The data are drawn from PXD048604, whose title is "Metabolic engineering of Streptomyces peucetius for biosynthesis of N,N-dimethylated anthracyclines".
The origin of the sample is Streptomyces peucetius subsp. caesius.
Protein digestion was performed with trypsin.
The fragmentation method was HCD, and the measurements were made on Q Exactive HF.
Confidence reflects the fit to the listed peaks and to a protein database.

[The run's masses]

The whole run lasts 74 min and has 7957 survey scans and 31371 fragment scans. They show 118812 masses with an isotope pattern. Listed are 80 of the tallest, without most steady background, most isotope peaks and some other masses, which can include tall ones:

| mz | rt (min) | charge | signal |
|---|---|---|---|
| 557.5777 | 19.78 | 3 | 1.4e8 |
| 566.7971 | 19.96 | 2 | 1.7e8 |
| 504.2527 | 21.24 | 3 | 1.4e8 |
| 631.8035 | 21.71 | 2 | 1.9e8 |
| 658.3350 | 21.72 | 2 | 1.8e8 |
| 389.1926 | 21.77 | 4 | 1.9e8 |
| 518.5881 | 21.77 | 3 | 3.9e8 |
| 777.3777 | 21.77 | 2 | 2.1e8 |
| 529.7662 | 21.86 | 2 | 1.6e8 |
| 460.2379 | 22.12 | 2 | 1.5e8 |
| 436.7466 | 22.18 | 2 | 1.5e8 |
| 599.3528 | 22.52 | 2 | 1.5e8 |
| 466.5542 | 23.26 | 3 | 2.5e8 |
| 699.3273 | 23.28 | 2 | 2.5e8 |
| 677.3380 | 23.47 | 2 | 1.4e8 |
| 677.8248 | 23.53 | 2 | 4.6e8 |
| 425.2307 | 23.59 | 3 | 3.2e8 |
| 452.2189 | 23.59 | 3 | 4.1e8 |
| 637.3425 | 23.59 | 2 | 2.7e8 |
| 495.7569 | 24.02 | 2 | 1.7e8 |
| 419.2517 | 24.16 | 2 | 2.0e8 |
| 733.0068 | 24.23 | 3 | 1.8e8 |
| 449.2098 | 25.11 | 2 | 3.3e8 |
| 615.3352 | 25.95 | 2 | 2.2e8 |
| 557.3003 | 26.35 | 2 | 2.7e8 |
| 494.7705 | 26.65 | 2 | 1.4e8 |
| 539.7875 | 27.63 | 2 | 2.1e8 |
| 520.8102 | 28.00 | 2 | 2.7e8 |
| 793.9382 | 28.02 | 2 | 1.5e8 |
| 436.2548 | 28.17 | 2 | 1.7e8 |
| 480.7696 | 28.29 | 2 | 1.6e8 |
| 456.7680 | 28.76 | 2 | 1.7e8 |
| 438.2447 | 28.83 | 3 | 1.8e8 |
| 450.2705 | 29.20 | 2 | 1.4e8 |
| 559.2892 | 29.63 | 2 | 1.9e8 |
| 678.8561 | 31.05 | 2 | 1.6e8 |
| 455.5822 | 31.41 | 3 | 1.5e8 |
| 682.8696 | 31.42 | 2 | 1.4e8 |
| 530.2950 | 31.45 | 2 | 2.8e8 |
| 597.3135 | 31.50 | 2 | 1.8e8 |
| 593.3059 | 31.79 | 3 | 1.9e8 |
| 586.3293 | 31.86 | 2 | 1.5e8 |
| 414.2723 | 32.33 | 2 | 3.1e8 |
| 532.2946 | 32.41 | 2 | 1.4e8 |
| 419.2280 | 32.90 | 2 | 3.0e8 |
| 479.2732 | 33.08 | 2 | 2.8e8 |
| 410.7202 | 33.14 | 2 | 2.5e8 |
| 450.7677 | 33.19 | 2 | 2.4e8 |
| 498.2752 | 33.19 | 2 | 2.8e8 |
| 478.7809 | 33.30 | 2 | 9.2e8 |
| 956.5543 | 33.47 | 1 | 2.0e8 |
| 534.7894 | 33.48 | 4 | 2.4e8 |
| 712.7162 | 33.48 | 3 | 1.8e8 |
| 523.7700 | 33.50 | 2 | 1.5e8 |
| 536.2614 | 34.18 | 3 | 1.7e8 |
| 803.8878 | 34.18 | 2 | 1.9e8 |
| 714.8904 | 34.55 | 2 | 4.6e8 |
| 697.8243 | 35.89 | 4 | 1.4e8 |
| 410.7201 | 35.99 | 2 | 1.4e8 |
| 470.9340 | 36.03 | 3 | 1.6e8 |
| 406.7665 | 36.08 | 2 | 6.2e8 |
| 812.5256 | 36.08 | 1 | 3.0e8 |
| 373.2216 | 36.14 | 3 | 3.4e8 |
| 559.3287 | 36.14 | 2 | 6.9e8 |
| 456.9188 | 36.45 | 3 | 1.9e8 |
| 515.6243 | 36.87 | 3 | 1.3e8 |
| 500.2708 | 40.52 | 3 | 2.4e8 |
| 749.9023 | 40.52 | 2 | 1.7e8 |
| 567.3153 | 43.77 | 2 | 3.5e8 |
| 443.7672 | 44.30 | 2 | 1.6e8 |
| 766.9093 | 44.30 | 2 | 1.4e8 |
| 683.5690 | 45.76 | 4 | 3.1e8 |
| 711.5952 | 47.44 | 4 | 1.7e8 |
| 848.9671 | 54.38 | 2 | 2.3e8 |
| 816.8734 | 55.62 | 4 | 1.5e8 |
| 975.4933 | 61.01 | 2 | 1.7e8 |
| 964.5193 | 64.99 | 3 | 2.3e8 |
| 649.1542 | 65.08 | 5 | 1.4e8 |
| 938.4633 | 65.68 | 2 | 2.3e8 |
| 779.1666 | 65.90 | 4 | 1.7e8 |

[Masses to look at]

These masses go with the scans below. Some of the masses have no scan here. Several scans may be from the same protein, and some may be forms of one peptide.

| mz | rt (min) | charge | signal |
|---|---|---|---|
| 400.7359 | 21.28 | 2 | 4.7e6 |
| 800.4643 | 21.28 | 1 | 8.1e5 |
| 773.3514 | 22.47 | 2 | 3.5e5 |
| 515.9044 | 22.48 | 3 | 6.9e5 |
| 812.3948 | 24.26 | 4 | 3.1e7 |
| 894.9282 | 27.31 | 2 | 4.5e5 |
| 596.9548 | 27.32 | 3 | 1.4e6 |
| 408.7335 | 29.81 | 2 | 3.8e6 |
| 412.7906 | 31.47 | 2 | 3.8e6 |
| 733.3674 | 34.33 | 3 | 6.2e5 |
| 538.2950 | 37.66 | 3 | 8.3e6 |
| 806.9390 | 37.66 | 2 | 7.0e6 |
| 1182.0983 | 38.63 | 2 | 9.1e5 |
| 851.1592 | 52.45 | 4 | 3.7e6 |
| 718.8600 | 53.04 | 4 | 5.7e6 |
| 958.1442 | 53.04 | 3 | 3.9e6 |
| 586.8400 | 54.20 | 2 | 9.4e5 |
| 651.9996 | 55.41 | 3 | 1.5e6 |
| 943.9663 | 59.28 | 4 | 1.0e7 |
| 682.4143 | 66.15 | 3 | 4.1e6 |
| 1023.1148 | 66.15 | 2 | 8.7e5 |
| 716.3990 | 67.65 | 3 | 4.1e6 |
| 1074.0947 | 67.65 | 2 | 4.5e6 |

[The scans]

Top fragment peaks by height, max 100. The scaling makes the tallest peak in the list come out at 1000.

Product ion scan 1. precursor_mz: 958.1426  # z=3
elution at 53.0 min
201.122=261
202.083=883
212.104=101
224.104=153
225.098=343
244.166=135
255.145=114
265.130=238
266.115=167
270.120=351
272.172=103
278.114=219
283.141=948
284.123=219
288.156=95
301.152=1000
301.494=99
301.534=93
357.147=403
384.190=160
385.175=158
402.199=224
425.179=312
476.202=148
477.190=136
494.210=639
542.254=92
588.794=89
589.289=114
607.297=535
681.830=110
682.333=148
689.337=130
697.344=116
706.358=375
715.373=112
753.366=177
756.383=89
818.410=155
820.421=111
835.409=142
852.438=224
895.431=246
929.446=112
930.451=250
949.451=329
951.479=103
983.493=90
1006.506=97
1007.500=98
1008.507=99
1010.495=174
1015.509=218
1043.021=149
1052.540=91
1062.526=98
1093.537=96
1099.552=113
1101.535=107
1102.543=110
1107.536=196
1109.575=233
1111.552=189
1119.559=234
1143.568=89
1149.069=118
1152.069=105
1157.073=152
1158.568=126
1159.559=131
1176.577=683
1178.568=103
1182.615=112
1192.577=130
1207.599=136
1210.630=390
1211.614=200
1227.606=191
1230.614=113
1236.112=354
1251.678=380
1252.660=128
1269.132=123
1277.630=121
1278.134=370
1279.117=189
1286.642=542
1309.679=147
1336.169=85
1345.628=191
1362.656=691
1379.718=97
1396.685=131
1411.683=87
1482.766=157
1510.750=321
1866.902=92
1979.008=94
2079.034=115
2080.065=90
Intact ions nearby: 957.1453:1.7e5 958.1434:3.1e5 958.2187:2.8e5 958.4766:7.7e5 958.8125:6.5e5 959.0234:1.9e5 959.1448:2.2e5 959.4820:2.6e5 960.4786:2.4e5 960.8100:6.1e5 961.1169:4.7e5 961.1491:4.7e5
Suggested sequence: NSVTGTVEARPNNAVWGGLNEVLHSHN
Assignment confidence: 99%
Also possible: none in contention
Explained peaks: 301.152 -> b(3) | 283.141 -> b(3)-H2O | 202.083 -> b(2) | 1362.656 -> y(12) | 1176.577 -> y(11) | 494.210 -> y(4) | 1286.642 -> y(24)^2 | 607.297 -> y(5) | 357.147 -> y(3) | 706.358 -> y(6) | 1278.134 -> y(24)-NH3^2 | 1236.112 -> y(23)^2 | 270.120 -> y(2) | 225.098 -> int. HS | 949.451 -> y(8) | 1510.750 -> b(15) | 201.122 -> int. VT | 1119.559 -> y(10) | 402.199 -> b(4) | 284.123 -> b(3)-NH3 | 1015.509 -> b(10) | 1107.536 -> y(20)^2 | 1345.628 -> y(12)-NH3 | 1227.606 -> y(23)-NH3^2 | 1010.495 -> b(20)-H2O^2 | 384.190 -> b(4)-H2O | 385.175 -> b(4)-NH3 | 1482.766 -> a(15) | 1157.073 -> y(21)^2 | 1043.021 -> y(19)^2 | 476.202 -> y(4)-H2O | 682.333 -> int. PNNAVW | 835.409 -> y(7) | 477.190 -> y(4)-NH3 | 1207.599 -> y(22)^2 | 1159.559 -> y(11)-NH3 | 689.337 -> y(6)-NH3 | 1158.568 -> y(11)-H2O | 1277.630 -> y(24)-H2O^2 | 697.344 -> b(14)-H2O^2 | 589.289 -> y(5)-H2O | 929.446 -> y(17)^2 | 1102.543 -> y(10)-NH3 | 681.830 -> y(12)^2 | 1101.535 -> y(10)-H2O | 212.104 -> int. PN | 1062.526 -> y(9) | 1007.500 -> y(18)^2 | 288.156 -> int. SVT | 542.254 -> b(6)-H2O | 588.794 -> y(11)^2 | 1411.683 -> b(14) | 1336.169 -> y(25)^2

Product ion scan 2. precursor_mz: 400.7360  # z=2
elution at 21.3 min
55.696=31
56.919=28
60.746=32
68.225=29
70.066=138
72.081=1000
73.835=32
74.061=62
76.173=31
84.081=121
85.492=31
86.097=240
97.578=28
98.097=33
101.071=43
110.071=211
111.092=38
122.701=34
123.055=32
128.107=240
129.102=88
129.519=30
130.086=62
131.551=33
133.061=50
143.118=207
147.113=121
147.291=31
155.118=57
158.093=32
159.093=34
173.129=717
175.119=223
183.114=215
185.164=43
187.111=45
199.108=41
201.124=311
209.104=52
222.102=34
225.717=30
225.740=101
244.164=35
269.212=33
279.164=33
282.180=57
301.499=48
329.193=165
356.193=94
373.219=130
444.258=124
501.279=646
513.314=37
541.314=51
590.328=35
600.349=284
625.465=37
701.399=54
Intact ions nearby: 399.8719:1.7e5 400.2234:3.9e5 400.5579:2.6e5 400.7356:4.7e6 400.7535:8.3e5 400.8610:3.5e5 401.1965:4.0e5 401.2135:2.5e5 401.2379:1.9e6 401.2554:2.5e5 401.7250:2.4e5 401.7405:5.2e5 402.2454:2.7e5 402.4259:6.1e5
Suggested sequence: VTVGAPTR
Assignment confidence: 99%
Also possible: none in contention
Explained peaks: 72.081 -> imm. V | 173.129 -> a(2) | 501.279 -> y(5) | 201.124 -> b(2) | 600.349 -> y(6) | 175.119 -> y(1) | 183.114 -> b(2)-H2O | 70.066 -> imm. P | 373.219 -> y(3) | 444.258 -> y(4) | 356.193 -> y(3)-NH3 | 74.061 -> imm. T | 282.180 -> b(3)-H2O | 701.399 -> y(7) | 199.108 -> int. PT | 158.093 -> y(1)-NH3

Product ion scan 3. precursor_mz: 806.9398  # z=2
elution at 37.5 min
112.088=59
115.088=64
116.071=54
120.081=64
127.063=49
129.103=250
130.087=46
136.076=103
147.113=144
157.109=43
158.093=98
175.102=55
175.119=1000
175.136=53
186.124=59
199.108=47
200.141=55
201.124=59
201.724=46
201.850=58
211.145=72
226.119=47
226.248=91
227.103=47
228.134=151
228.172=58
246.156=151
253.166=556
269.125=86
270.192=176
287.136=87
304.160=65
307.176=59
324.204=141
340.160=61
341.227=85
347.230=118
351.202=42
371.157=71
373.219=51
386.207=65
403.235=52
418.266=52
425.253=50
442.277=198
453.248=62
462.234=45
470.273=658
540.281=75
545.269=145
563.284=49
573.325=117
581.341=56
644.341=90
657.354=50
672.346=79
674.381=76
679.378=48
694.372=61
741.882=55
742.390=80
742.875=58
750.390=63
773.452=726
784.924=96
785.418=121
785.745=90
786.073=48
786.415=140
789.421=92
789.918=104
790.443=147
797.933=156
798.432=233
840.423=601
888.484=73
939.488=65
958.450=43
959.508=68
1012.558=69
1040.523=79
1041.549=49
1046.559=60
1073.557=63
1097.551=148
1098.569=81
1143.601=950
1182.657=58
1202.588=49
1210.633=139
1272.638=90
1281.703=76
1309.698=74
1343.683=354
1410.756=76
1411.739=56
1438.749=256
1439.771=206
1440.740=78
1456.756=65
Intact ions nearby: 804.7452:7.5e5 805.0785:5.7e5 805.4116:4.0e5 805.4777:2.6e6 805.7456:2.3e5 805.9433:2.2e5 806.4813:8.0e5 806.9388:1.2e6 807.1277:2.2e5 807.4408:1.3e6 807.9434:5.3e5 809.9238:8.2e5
Suggested sequence: LRAEPSADVTGLVER
Assignment confidence: 99%
Also possible: none in contention
Explained peaks: 175.119 -> y(1) | 1143.601 -> y(11) | 773.452 -> y(7) | 470.273 -> b(4) | 840.423 -> b(8) | 253.166 -> b(2)-NH3 | 1343.683 -> y(13) | 1438.749 -> b(14) | 798.432 -> precursor-NH3^2 | 442.277 -> a(4) | 270.192 -> b(2) | 797.933 -> precursor-H2O^2 | 1097.551 -> b(11) | 324.204 -> b(3)-NH3 | 1210.633 -> b(12) | 573.325 -> y(5) | 158.093 -> y(1)-NH3 | 1272.638 -> y(12) | 287.136 -> y(2)-NH3 | 341.227 -> b(3) | 742.390 -> y(14)-NH3^2 M+1 | 1040.523 -> b(10) | 672.346 -> y(13)^2 | 1410.756 -> a(14) | 674.381 -> y(6) | 540.281 -> b(11)-H2O^2 | 1309.698 -> b(13) | 888.484 -> y(8) | 371.157 -> int. PSAD | 959.508 -> y(9) | 386.207 -> y(3)-NH3 | 304.160 -> y(2) | 939.488 -> b(9) | 750.390 -> y(14)^2 | 453.248 -> b(4)-NH3 | 1046.559 -> y(10) | 201.124 -> int. VT | 112.088 -> imm. R-NH3 | 741.882 -> y(14)-NH3^2 | 403.235 -> y(3) | 657.354 -> y(6)-NH3 | 227.103 -> int. EP | 199.108 -> int. EP-CO | 157.109 -> y(1)-H2O

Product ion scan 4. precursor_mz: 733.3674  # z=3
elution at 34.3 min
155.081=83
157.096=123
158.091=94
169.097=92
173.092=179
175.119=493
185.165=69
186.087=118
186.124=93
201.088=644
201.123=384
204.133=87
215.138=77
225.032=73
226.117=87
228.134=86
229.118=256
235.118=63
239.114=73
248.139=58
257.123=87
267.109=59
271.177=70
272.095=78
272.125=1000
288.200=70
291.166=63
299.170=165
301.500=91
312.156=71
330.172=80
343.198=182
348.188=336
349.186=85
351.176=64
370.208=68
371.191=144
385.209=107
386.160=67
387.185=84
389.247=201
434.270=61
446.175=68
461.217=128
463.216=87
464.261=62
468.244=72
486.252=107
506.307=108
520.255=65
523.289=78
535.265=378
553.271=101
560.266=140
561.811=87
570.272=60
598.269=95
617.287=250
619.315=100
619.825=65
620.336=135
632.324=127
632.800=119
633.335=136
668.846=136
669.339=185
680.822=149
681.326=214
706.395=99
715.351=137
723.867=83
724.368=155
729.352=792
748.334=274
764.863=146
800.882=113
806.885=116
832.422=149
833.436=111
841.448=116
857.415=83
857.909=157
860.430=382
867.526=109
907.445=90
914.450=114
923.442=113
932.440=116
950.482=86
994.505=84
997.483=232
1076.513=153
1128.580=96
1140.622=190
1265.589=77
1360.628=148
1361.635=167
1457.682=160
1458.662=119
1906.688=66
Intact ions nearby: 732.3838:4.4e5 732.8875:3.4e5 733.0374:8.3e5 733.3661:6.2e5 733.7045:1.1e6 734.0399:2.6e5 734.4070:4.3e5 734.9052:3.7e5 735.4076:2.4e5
Suggested sequence: AEAVLNAAPPHEHPLDTVC(+57.02)R via the M+1 peak
Assignment confidence: 90%
Also possible: AEAVLN(+0.98)AAPPHEHPLDTVC(+57.02)R, 5%
Either deamidation, or the instrument picked a heavier isotope.
From: TetR family transcriptional regulator (OGH68_31150, A0ABY6IEP3)
Explained peaks (first sequence): 272.125 -> b(3) | 729.352 -> y(12)^2 | 201.088 -> b(2) | 175.119 -> y(1) | 860.430 -> y(7) | 535.265 -> y(4) | 997.483 -> y(8) | 681.326 -> y(11)^2 M+1 | 669.339 -> b(13)^2 | 343.198 -> a(4) | 173.092 -> a(2) | 1361.635 -> y(11) M+1 | 299.170 -> int. LNA | 1457.682 -> y(12) | 680.822 -> y(11)^2 | 1360.628 -> y(11) | 764.863 -> y(13)^2 | 371.191 -> b(4) | 461.217 -> int. PPHE | 923.442 -> b(18)-NH3^2 | 598.269 -> int. PPHEH | 158.091 -> y(1)-NH3 | 257.123 -> int. NAA | 857.415 -> y(15)^2 | 370.208 -> int. LNAA

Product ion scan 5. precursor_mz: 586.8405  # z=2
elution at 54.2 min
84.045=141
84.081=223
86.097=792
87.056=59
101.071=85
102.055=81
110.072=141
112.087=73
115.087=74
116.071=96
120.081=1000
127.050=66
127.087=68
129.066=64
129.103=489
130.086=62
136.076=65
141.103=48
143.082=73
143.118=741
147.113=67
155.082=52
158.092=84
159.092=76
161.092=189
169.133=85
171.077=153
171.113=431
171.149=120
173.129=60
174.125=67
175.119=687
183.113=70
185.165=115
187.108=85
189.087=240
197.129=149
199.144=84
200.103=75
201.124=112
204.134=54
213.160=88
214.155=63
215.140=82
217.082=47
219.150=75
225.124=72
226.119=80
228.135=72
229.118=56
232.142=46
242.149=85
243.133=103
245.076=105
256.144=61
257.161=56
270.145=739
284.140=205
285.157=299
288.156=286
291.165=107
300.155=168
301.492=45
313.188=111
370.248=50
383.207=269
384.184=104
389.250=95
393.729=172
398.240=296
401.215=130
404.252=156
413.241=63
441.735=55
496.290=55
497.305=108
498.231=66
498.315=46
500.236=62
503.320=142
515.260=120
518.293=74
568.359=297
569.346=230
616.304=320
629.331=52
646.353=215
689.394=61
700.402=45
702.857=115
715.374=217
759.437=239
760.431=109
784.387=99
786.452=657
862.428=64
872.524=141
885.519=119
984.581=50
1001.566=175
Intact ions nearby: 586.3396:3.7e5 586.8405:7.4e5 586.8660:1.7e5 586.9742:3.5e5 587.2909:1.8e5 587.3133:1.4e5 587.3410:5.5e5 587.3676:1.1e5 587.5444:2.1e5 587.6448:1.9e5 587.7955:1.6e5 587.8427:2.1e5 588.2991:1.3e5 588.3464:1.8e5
Suggested sequence: TSVVPWVLSGK
Assignment confidence: 99%
Also possible: none in contention
Explained peaks: 86.097 -> imm. L/I | 270.145 -> b(3)-H2O | 786.452 -> y(7) | 129.103 -> y(1)-H2O | 288.156 -> b(3) | 383.207 -> int. VPW | 189.087 -> b(2) | 84.081 -> imm. K-NH3 | 161.092 -> a(2) | 393.729 -> y(7)^2 | 404.252 -> y(4) | 171.077 -> b(2)-H2O | 503.320 -> y(5) | 885.519 -> y(8) | 291.165 -> y(3) | 187.108 -> y(2)-NH3 | 159.092 -> imm. W | 147.113 -> y(1) | 130.086 -> y(1)-NH3 | 689.394 -> y(6) | 496.290 -> int. PWVL | 204.134 -> y(2) | 984.581 -> y(9)

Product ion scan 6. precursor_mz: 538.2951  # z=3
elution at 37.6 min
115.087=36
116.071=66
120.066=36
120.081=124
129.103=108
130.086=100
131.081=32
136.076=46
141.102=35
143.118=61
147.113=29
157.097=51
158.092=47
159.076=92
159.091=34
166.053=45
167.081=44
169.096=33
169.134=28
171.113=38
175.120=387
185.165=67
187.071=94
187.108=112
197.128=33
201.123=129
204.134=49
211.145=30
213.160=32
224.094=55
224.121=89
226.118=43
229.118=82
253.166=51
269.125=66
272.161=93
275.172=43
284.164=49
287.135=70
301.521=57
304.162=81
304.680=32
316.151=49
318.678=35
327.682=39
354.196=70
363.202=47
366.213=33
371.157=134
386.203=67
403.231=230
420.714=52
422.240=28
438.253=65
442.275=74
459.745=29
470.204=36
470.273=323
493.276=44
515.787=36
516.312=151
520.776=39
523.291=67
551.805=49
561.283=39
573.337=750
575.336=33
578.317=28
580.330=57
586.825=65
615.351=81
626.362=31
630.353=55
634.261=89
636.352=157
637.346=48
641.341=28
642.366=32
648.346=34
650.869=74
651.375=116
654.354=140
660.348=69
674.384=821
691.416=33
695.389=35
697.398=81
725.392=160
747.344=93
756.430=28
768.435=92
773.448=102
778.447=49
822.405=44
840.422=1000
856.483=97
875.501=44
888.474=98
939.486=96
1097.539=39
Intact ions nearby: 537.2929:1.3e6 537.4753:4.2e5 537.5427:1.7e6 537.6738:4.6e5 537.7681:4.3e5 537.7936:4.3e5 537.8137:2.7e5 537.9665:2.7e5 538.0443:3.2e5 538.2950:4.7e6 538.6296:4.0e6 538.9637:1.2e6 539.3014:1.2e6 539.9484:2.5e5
The same neutral mass as scan 3, in a different charge state and at about the same time. The peaks in common include scan 3's b(11), y(1), y(2), y(3), y(5), y(6), y(7) and y(8).
Suggested sequence: LRAEPSADVTGLVER
Assignment confidence: 99%
Also possible: none in contention
Explained peaks: 840.422 -> b(8) | 674.384 -> y(6) | 573.337 -> y(5) | 175.120 -> y(1) | 470.273 -> b(4) | 403.231 -> y(3) | 725.392 -> b(7) | 636.352 -> b(6)-H2O | 516.312 -> y(4) | 654.354 -> b(6) | 371.157 -> int. PSAD | 201.123 -> int. VT | 773.448 -> y(7) | 888.474 -> y(8) | 939.486 -> b(9) | 187.071 -> int. AD | 272.161 -> int. TGL | 159.076 -> int. SA | 229.118 -> int. VE | 697.398 -> a(7) | 304.162 -> y(2) | 442.275 -> a(4) | 354.196 -> b(7)-H2O^2 | 287.135 -> y(2)-NH3 | 386.203 -> y(3)-NH3 | 185.165 -> int. LV-CO | 143.118 -> int. GL-CO | 420.714 -> b(8)^2 | 253.166 -> b(2)-NH3 | 316.151 -> int. DVT | 284.164 -> b(5)^2 | 158.092 -> y(1)-NH3 | 363.202 -> b(7)^2 | 822.405 -> b(8)-H2O | 327.682 -> b(6)^2 | 520.776 -> b(10)^2 | 1097.539 -> b(11) | 171.113 -> int. GL | 318.678 -> b(6)-H2O^2 | 131.081 -> int. SA-CO | 213.160 -> int. LV | 626.362 -> a(6) | 756.430 -> y(7)-NH3

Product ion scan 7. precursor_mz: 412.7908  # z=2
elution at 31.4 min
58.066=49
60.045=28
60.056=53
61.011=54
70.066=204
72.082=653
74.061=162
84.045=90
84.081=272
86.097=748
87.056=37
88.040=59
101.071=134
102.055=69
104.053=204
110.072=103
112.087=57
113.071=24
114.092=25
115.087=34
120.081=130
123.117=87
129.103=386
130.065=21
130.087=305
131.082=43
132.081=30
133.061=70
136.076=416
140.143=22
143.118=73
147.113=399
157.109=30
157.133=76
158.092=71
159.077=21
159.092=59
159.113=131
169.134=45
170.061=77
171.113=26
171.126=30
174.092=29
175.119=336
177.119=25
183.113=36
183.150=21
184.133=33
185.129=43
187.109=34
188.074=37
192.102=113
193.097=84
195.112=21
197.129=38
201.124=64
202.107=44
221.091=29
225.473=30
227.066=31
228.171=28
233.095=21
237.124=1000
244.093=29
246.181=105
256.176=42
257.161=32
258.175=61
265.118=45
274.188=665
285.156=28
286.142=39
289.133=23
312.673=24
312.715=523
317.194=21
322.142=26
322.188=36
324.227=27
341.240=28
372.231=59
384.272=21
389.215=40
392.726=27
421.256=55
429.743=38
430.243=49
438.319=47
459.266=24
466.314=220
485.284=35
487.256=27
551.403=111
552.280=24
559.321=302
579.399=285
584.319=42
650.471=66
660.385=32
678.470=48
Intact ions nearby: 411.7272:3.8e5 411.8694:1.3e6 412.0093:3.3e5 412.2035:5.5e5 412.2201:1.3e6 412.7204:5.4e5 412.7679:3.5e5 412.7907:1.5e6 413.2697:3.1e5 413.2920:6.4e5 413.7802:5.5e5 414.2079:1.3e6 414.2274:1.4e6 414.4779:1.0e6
Suggested sequence: RVPLLVK
Assignment confidence: 70%
Also possible: something else, 30%
From: Dihydroorotate dehydrogenase (quinone) (pyrD, A0ABY6I4Z5), if the peptide is right
Explained peaks: 86.097 -> imm. L/I | 72.082 -> imm. V | 147.113 -> y(1) | 129.103 -> y(1)-H2O | 130.087 -> y(1)-NH3 | 579.399 -> b(5) | 84.081 -> imm. K-NH3 | 466.314 -> b(4) | 70.066 -> imm. P | 551.403 -> a(5) | 246.181 -> y(2) | 650.471 -> a(6) | 112.087 -> imm. R-NH3 | 678.470 -> b(6) | 438.319 -> a(4) | 256.176 -> b(2) | 228.171 -> y(2)-H2O | 324.227 -> int. PLL

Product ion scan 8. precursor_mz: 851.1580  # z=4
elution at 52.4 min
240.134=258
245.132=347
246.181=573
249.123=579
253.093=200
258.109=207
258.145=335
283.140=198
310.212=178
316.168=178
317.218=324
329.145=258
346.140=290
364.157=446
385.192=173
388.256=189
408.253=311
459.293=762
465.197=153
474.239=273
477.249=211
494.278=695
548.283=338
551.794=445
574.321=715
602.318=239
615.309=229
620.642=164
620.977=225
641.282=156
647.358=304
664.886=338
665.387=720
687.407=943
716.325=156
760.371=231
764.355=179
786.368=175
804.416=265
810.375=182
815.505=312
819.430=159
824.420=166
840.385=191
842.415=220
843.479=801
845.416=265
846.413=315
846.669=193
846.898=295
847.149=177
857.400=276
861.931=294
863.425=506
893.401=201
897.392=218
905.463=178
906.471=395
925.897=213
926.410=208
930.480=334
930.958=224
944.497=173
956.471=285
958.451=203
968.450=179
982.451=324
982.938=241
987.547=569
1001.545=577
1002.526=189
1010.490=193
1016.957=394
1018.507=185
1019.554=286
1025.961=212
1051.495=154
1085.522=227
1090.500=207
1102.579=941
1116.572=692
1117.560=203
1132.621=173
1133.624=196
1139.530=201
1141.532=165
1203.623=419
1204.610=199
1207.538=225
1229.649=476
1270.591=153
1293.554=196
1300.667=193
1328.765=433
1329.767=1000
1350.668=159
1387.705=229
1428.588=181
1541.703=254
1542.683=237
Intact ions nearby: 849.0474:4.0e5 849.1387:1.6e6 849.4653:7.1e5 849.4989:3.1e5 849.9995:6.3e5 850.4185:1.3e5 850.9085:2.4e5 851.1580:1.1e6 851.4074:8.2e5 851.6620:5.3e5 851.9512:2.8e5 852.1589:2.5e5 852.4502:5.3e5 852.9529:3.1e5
Suggested sequence: FTDTGNKVFEC(+57.02)ELHDGLSFTN(+0.98)GDKLDAAAVK via the M+1 peak
Assignment confidence: 90%
Also possible: none in contention
Explained peaks: 687.407 -> y(7) | 1102.579 -> y(11) | 459.293 -> y(5) | 574.321 -> y(6) | 494.278 -> y(10)^2 | 249.123 -> b(2) | 246.181 -> y(2) | 987.547 -> y(10) | 863.425 -> b(8) | 364.157 -> b(3) | 551.794 -> y(11)^2 | 1203.623 -> y(12) | 1016.957 -> b(18)-H2O^2 | 258.145 -> int. GLS | 982.451 -> b(17)^2 | 317.218 -> y(3) | 846.413 -> precursor-H2O^4 | 815.505 -> y(8) | 408.253 -> y(8)^2 | 861.931 -> y(17)^2 | 346.140 -> b(3)-H2O | 845.416 -> b(8)-H2O | 804.416 -> y(16)^2 | 240.134 -> int. GLS-H2O | 329.145 -> int. DAAA | 1541.703 -> b(13) | 602.318 -> y(12)^2 | 1542.683 -> b(28)^2 | 1085.522 -> b(30)^3 | 620.977 -> y(18)^3 M+1 | 1207.538 -> b(21)^2 | 897.392 -> b(15)^2 | 925.897 -> b(16)^2 | 1025.961 -> b(18)^2 | 1090.500 -> b(19)-H2O^2 | 258.109 -> int. DAA | 1139.530 -> b(10) | 253.093 -> int. HD | 1293.554 -> b(23)^2 | 1010.490 -> b(9) | 846.669 -> precursor-H2O^4 M+1 | 388.256 -> y(4) | 1428.588 -> b(12) | 764.355 -> b(7) | 620.642 -> y(18)^3 | 1350.668 -> y(13) | 641.282 -> b(11)-H2O^2 | 1051.495 -> y(29)^3 | 465.197 -> b(4)

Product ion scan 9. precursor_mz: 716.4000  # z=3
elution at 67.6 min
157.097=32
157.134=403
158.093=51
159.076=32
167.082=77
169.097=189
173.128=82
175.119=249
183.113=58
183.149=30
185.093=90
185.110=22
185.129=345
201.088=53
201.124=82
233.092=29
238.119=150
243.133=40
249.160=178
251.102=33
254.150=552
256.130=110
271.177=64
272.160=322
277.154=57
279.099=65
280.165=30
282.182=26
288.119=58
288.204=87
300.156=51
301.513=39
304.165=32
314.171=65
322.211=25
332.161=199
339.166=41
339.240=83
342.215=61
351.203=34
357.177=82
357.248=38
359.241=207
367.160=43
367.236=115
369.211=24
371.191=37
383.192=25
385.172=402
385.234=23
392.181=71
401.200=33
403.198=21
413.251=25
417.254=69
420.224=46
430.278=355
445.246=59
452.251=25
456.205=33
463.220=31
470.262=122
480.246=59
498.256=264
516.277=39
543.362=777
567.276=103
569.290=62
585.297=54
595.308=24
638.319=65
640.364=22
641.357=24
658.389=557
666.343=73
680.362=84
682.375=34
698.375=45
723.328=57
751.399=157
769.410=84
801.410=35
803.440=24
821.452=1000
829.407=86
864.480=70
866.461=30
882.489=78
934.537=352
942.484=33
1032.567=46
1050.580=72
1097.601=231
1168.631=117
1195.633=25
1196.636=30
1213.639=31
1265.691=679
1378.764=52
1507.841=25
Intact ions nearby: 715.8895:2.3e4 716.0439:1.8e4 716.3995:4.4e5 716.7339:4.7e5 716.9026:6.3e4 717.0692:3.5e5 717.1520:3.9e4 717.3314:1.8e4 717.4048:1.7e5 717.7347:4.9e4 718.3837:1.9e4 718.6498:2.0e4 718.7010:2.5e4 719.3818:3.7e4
Suggested sequence: unidentified

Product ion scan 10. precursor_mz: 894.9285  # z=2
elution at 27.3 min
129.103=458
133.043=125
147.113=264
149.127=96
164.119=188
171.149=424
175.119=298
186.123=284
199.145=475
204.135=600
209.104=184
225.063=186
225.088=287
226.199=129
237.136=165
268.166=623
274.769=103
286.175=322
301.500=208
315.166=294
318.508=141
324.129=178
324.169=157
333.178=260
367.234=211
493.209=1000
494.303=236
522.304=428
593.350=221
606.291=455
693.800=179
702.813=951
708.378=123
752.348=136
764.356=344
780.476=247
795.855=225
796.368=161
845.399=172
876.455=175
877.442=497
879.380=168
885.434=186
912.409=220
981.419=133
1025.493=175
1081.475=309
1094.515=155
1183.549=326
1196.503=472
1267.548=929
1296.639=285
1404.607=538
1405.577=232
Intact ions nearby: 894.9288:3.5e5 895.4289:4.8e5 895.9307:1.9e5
Suggested sequence: VVSVHADTTDSAIC(+57.02)EGK
Assignment confidence: 99%
Also possible: none in contention
Explained peaks: 493.209 -> y(4) | 702.813 -> y(13)^2 | 1267.548 -> y(12) | 268.166 -> b(3)-H2O | 204.135 -> y(2) | 1404.607 -> y(13) | 199.145 -> b(2) | 1196.503 -> y(11) | 129.103 -> y(1)-H2O | 606.291 -> y(5) | 522.304 -> b(5) | 171.149 -> a(2) | 764.356 -> y(7) | 1183.549 -> b(12) | 286.175 -> b(3) | 1081.475 -> y(10) | 315.166 -> y(3)-H2O | 1296.639 -> b(13) | 186.123 -> y(2)-H2O | 147.113 -> y(1) | 333.178 -> y(3) | 795.855 -> y(15)^2 | 593.350 -> b(6) | 367.234 -> b(4)-H2O | 209.104 -> int. HA | 693.800 -> y(13)-H2O^2 | 324.129 -> int. HAD | 1025.493 -> b(10) | 845.399 -> y(16)^2 | 879.380 -> y(8) | 237.136 -> int. VH | 324.169 -> int. SVH | 1094.515 -> b(11)-H2O | 752.348 -> y(14)^2 | 133.043 -> imm. C(cam) | 708.378 -> b(7)

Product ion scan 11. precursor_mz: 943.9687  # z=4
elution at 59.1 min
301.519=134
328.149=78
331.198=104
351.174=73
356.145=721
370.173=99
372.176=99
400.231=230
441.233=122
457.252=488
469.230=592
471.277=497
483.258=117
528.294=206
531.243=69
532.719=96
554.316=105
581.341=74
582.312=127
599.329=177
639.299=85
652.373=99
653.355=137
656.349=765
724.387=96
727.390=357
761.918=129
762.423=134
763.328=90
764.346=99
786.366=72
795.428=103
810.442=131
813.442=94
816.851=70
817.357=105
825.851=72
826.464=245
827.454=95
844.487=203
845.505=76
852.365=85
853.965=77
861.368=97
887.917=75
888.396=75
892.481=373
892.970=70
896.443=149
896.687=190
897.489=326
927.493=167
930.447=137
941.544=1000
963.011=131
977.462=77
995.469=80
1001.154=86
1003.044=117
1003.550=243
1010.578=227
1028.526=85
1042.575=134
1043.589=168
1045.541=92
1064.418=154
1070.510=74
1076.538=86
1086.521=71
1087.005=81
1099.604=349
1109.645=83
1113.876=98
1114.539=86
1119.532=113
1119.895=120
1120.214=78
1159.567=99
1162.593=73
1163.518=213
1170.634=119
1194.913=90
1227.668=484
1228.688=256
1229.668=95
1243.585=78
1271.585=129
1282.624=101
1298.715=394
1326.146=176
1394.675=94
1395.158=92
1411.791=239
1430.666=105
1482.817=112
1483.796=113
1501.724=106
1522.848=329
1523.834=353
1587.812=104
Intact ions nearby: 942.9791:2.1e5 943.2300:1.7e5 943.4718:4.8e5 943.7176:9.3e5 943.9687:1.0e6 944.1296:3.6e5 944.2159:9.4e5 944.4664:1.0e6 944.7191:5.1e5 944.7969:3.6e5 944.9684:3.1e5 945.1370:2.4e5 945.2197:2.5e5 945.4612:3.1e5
Suggested sequence: unknown

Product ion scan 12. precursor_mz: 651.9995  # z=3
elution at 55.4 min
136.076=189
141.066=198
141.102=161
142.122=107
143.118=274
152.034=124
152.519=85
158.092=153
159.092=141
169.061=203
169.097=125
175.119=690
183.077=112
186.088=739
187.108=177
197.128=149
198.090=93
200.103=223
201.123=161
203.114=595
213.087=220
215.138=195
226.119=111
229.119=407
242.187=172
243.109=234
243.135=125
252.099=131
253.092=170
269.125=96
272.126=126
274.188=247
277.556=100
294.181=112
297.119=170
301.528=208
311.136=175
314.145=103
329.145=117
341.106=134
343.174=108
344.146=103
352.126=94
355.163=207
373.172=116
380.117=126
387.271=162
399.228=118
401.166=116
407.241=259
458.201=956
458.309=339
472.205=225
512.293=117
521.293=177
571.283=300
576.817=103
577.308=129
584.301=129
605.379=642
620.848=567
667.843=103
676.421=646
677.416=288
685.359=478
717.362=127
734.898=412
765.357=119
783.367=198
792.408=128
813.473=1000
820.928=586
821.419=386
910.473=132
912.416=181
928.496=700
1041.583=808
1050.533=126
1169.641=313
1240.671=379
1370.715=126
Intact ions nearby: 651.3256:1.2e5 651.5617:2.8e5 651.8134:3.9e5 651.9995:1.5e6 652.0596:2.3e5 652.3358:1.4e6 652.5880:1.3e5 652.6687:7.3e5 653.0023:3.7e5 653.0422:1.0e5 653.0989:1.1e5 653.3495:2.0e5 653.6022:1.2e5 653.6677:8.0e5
Suggested sequence: AGGQGDVEAQLDHAFAIVR
Assignment confidence: 99%
Also possible: none in contention
From: TetR family transcriptional regulator (OGH68_31150, A0ABY6IEP3)
Explained peaks: 813.473 -> y(7) | 1041.583 -> y(9) | 186.088 -> b(3) | 928.496 -> y(8) | 175.119 -> y(1) | 676.421 -> y(6) | 605.379 -> y(5) | 820.928 -> y(15)^2 | 620.848 -> y(11)^2 | 685.359 -> y(12)^2 | 734.898 -> y(13)^2 | 229.119 -> int. VE | 1240.671 -> y(11) | 458.309 -> y(4) | 1169.641 -> y(10) | 407.241 -> y(7)^2 | 274.188 -> y(2) | 243.109 -> int. GGQ | 200.103 -> int. AQ | 521.293 -> y(9)^2 | 311.136 -> int. EAQ-H2O | 253.092 -> int. DH | 297.119 -> b(4)-NH3 | 387.271 -> y(3) | 201.123 -> int. VE-CO | 158.092 -> a(3) | 910.473 -> y(8)-H2O | 792.408 -> y(14)^2 | 272.126 -> int. GDV | 329.145 -> int. EAQ | 512.293 -> y(9)-H2O^2 | 401.166 -> int. GDVE | 576.817 -> y(10)-NH3^2 | 344.146 -> int. DVE | 314.145 -> b(4)
Looks chimeric with: DRADIPDELEDHLRYPQDMFK/4 at m/z 651.56, with 294.181 -> y(2) | 343.174 -> b(3) | 458.201 -> b(4) | 571.283 -> b(5) | 765.357 -> y(6) | 783.367 -> b(7)

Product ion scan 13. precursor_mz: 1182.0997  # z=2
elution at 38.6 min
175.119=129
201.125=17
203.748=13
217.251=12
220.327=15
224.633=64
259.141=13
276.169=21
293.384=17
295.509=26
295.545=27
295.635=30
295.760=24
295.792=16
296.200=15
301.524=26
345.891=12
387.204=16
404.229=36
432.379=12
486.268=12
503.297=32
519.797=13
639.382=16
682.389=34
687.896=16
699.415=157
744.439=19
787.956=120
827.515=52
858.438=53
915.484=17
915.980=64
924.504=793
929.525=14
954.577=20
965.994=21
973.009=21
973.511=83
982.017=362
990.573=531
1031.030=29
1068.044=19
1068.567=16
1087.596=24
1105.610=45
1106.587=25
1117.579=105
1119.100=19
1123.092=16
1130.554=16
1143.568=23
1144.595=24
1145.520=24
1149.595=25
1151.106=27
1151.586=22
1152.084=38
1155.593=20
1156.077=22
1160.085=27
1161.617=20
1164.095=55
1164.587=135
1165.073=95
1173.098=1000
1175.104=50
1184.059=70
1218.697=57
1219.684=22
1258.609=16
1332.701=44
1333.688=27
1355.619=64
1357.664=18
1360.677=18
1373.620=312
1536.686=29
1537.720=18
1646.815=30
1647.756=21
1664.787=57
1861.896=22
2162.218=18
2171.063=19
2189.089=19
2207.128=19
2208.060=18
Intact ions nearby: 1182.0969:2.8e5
Suggested sequence: no reliable match

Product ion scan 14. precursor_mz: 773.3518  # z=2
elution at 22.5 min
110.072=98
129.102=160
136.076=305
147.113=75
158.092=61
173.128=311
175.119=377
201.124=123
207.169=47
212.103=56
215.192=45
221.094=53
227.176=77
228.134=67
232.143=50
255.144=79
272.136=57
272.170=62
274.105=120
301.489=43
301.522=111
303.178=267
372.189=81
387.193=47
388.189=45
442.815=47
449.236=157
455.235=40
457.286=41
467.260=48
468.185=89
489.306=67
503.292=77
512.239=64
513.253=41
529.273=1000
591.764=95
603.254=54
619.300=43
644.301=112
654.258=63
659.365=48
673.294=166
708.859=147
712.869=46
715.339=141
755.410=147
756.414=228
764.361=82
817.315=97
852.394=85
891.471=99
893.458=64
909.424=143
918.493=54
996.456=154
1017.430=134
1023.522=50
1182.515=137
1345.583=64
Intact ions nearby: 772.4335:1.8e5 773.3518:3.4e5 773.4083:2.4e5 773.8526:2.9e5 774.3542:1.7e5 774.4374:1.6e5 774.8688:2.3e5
Suggested sequence: SLYGESGHADPEQR
Assignment confidence: 99%
Also possible: none in contention
Explained peaks: 529.273 -> y(4) | 175.119 -> y(1) | 173.128 -> a(2) | 136.076 -> imm. Y | 303.178 -> y(2) | 673.294 -> y(12)^2 | 996.456 -> y(9) | 909.424 -> y(8) | 715.339 -> y(6) | 1182.515 -> y(11) | 1017.430 -> b(10) | 201.124 -> b(2) | 274.105 -> int. GES | 644.301 -> y(5) | 110.072 -> imm. H | 591.764 -> y(11)^2 | 852.394 -> y(7) | 1345.583 -> y(12) | 158.092 -> y(1)-NH3 | 221.094 -> int. YG

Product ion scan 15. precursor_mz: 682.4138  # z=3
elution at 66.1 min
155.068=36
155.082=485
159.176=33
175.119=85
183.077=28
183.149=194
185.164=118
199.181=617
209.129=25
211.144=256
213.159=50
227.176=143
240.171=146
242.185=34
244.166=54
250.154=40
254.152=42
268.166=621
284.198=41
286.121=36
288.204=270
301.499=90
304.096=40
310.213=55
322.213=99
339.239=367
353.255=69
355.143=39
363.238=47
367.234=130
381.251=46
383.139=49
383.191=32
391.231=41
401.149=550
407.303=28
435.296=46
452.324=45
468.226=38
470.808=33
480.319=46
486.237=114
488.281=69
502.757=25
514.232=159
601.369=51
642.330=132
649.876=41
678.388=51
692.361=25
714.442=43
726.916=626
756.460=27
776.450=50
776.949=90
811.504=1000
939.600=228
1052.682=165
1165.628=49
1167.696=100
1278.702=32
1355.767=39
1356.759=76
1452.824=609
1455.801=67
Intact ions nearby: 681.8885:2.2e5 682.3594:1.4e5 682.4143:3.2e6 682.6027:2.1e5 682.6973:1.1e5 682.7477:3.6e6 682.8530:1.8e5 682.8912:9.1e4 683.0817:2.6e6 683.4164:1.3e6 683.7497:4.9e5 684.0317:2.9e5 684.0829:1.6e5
Suggested sequence: LLGPLVPGMDIKPLIAELR
Assignment confidence: 99%
Also possible: none in contention
Explained peaks: 811.504 -> y(7) | 726.916 -> y(13)^2 | 268.166 -> int. LGP | 199.181 -> a(2) | 1452.824 -> y(13) | 401.149 -> int. PGMD | 155.082 -> int. GP | 339.239 -> int. IKP | 288.204 -> y(2) | 211.144 -> int. PL | 939.600 -> y(8) | 183.149 -> int. PL-CO | 1052.682 -> y(9) | 514.232 -> int. PGMDI | 227.176 -> b(2) | 642.330 -> int. PGMDIK | 367.234 -> int. GPLV | 185.164 -> int. LV-CO | 1167.696 -> y(10) | 776.949 -> y(14)^2 M+1 | 175.119 -> y(1) | 353.255 -> a(4) | 488.281 -> y(4) | 310.213 -> int. PLV | 601.369 -> y(5) | 678.388 -> y(12)^2 | 213.159 -> int. LV | 776.450 -> y(14)^2 | 363.238 -> b(4)-H2O | 381.251 -> b(4) | 452.324 -> int. IKPL | 714.442 -> y(6) | 254.152 -> int. VPG | 649.876 -> y(11)^2 | 284.198 -> b(3) | 304.096 -> int. GMD | 1355.767 -> y(12) | 286.121 -> int. PGM | 242.185 -> int. IK | 209.129 -> y(3)^2

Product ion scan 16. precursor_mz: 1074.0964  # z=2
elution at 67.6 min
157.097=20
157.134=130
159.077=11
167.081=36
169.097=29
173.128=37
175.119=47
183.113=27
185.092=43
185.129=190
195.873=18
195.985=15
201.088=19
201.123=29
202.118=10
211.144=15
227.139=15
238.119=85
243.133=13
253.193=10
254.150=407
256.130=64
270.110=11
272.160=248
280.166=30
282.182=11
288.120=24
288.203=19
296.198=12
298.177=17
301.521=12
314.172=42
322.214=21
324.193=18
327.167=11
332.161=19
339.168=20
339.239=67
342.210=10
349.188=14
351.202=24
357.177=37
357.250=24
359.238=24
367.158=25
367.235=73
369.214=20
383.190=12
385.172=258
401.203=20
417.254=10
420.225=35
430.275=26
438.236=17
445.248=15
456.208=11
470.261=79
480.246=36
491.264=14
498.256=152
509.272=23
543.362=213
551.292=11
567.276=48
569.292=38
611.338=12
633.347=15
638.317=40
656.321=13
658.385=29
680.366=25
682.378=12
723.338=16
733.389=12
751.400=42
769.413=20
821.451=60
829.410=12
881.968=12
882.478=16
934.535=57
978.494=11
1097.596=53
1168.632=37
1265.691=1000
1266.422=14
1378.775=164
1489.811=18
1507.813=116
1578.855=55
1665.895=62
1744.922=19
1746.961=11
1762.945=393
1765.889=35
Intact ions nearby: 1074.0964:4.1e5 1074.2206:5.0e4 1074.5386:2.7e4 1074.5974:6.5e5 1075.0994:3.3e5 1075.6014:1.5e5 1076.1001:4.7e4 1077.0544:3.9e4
Suggested sequence: none found

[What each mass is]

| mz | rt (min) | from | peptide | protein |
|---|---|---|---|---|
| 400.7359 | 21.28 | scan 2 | VTVGAPTR | - |
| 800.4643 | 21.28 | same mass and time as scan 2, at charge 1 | VTVGAPTR | - |
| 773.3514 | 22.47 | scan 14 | SLYGESGHADPEQR | - |
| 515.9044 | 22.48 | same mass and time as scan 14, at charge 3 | SLYGESGHADPEQR | - |
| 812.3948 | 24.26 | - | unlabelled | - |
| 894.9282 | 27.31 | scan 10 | VVSVHADTTDSAIC(+57.02)EGK | - |
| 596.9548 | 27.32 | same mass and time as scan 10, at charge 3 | VVSVHADTTDSAIC(+57.02)EGK | - |
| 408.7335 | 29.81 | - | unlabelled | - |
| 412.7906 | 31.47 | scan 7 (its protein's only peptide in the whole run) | RVPLLVK (uncertain) | pyrD, if the peptide is right (rests on one peptide) |
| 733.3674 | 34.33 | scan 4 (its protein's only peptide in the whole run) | AEAVLNAAPPHEHPLDTVC(+57.02)R via the M+1 peak | TetR family transcriptional regulator (A0ABY6IEP3) (rests on one peptide) |
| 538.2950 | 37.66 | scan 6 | LRAEPSADVTGLVER | - |
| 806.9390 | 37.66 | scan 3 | LRAEPSADVTGLVER | - |
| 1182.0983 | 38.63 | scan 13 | unlabelled | - |
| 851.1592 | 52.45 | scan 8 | FTDTGNKVFEC(+57.02)ELHDGLSFTN(+0.98)GDKLDAAAVK via the M+1 peak | - |
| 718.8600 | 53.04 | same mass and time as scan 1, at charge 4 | NSVTGTVEARPNNAVWGGLNEVLHSHN | - |
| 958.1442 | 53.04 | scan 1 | NSVTGTVEARPNNAVWGGLNEVLHSHN | - |
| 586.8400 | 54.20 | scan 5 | TSVVPWVLSGK | - |
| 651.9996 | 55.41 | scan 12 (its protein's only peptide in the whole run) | AGGQGDVEAQLDHAFAIVR | TetR family transcriptional regulator (A0ABY6IEP3) (rests on one peptide) |
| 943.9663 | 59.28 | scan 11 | unlabelled | - |
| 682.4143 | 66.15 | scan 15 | LLGPLVPGMDIKPLIAELR | - |
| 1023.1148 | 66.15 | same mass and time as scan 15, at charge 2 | LLGPLVPGMDIKPLIAELR | - |
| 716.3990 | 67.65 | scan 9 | unlabelled | - |
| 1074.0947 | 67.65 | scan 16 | unlabelled | - |

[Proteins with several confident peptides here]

- Scans 4 and 12: 2 peptides of TetR family transcriptional regulator (OGH68_31150, A0ABY6IEP3). These scans cover residues 94-113 and 201-219 of its 279 residues.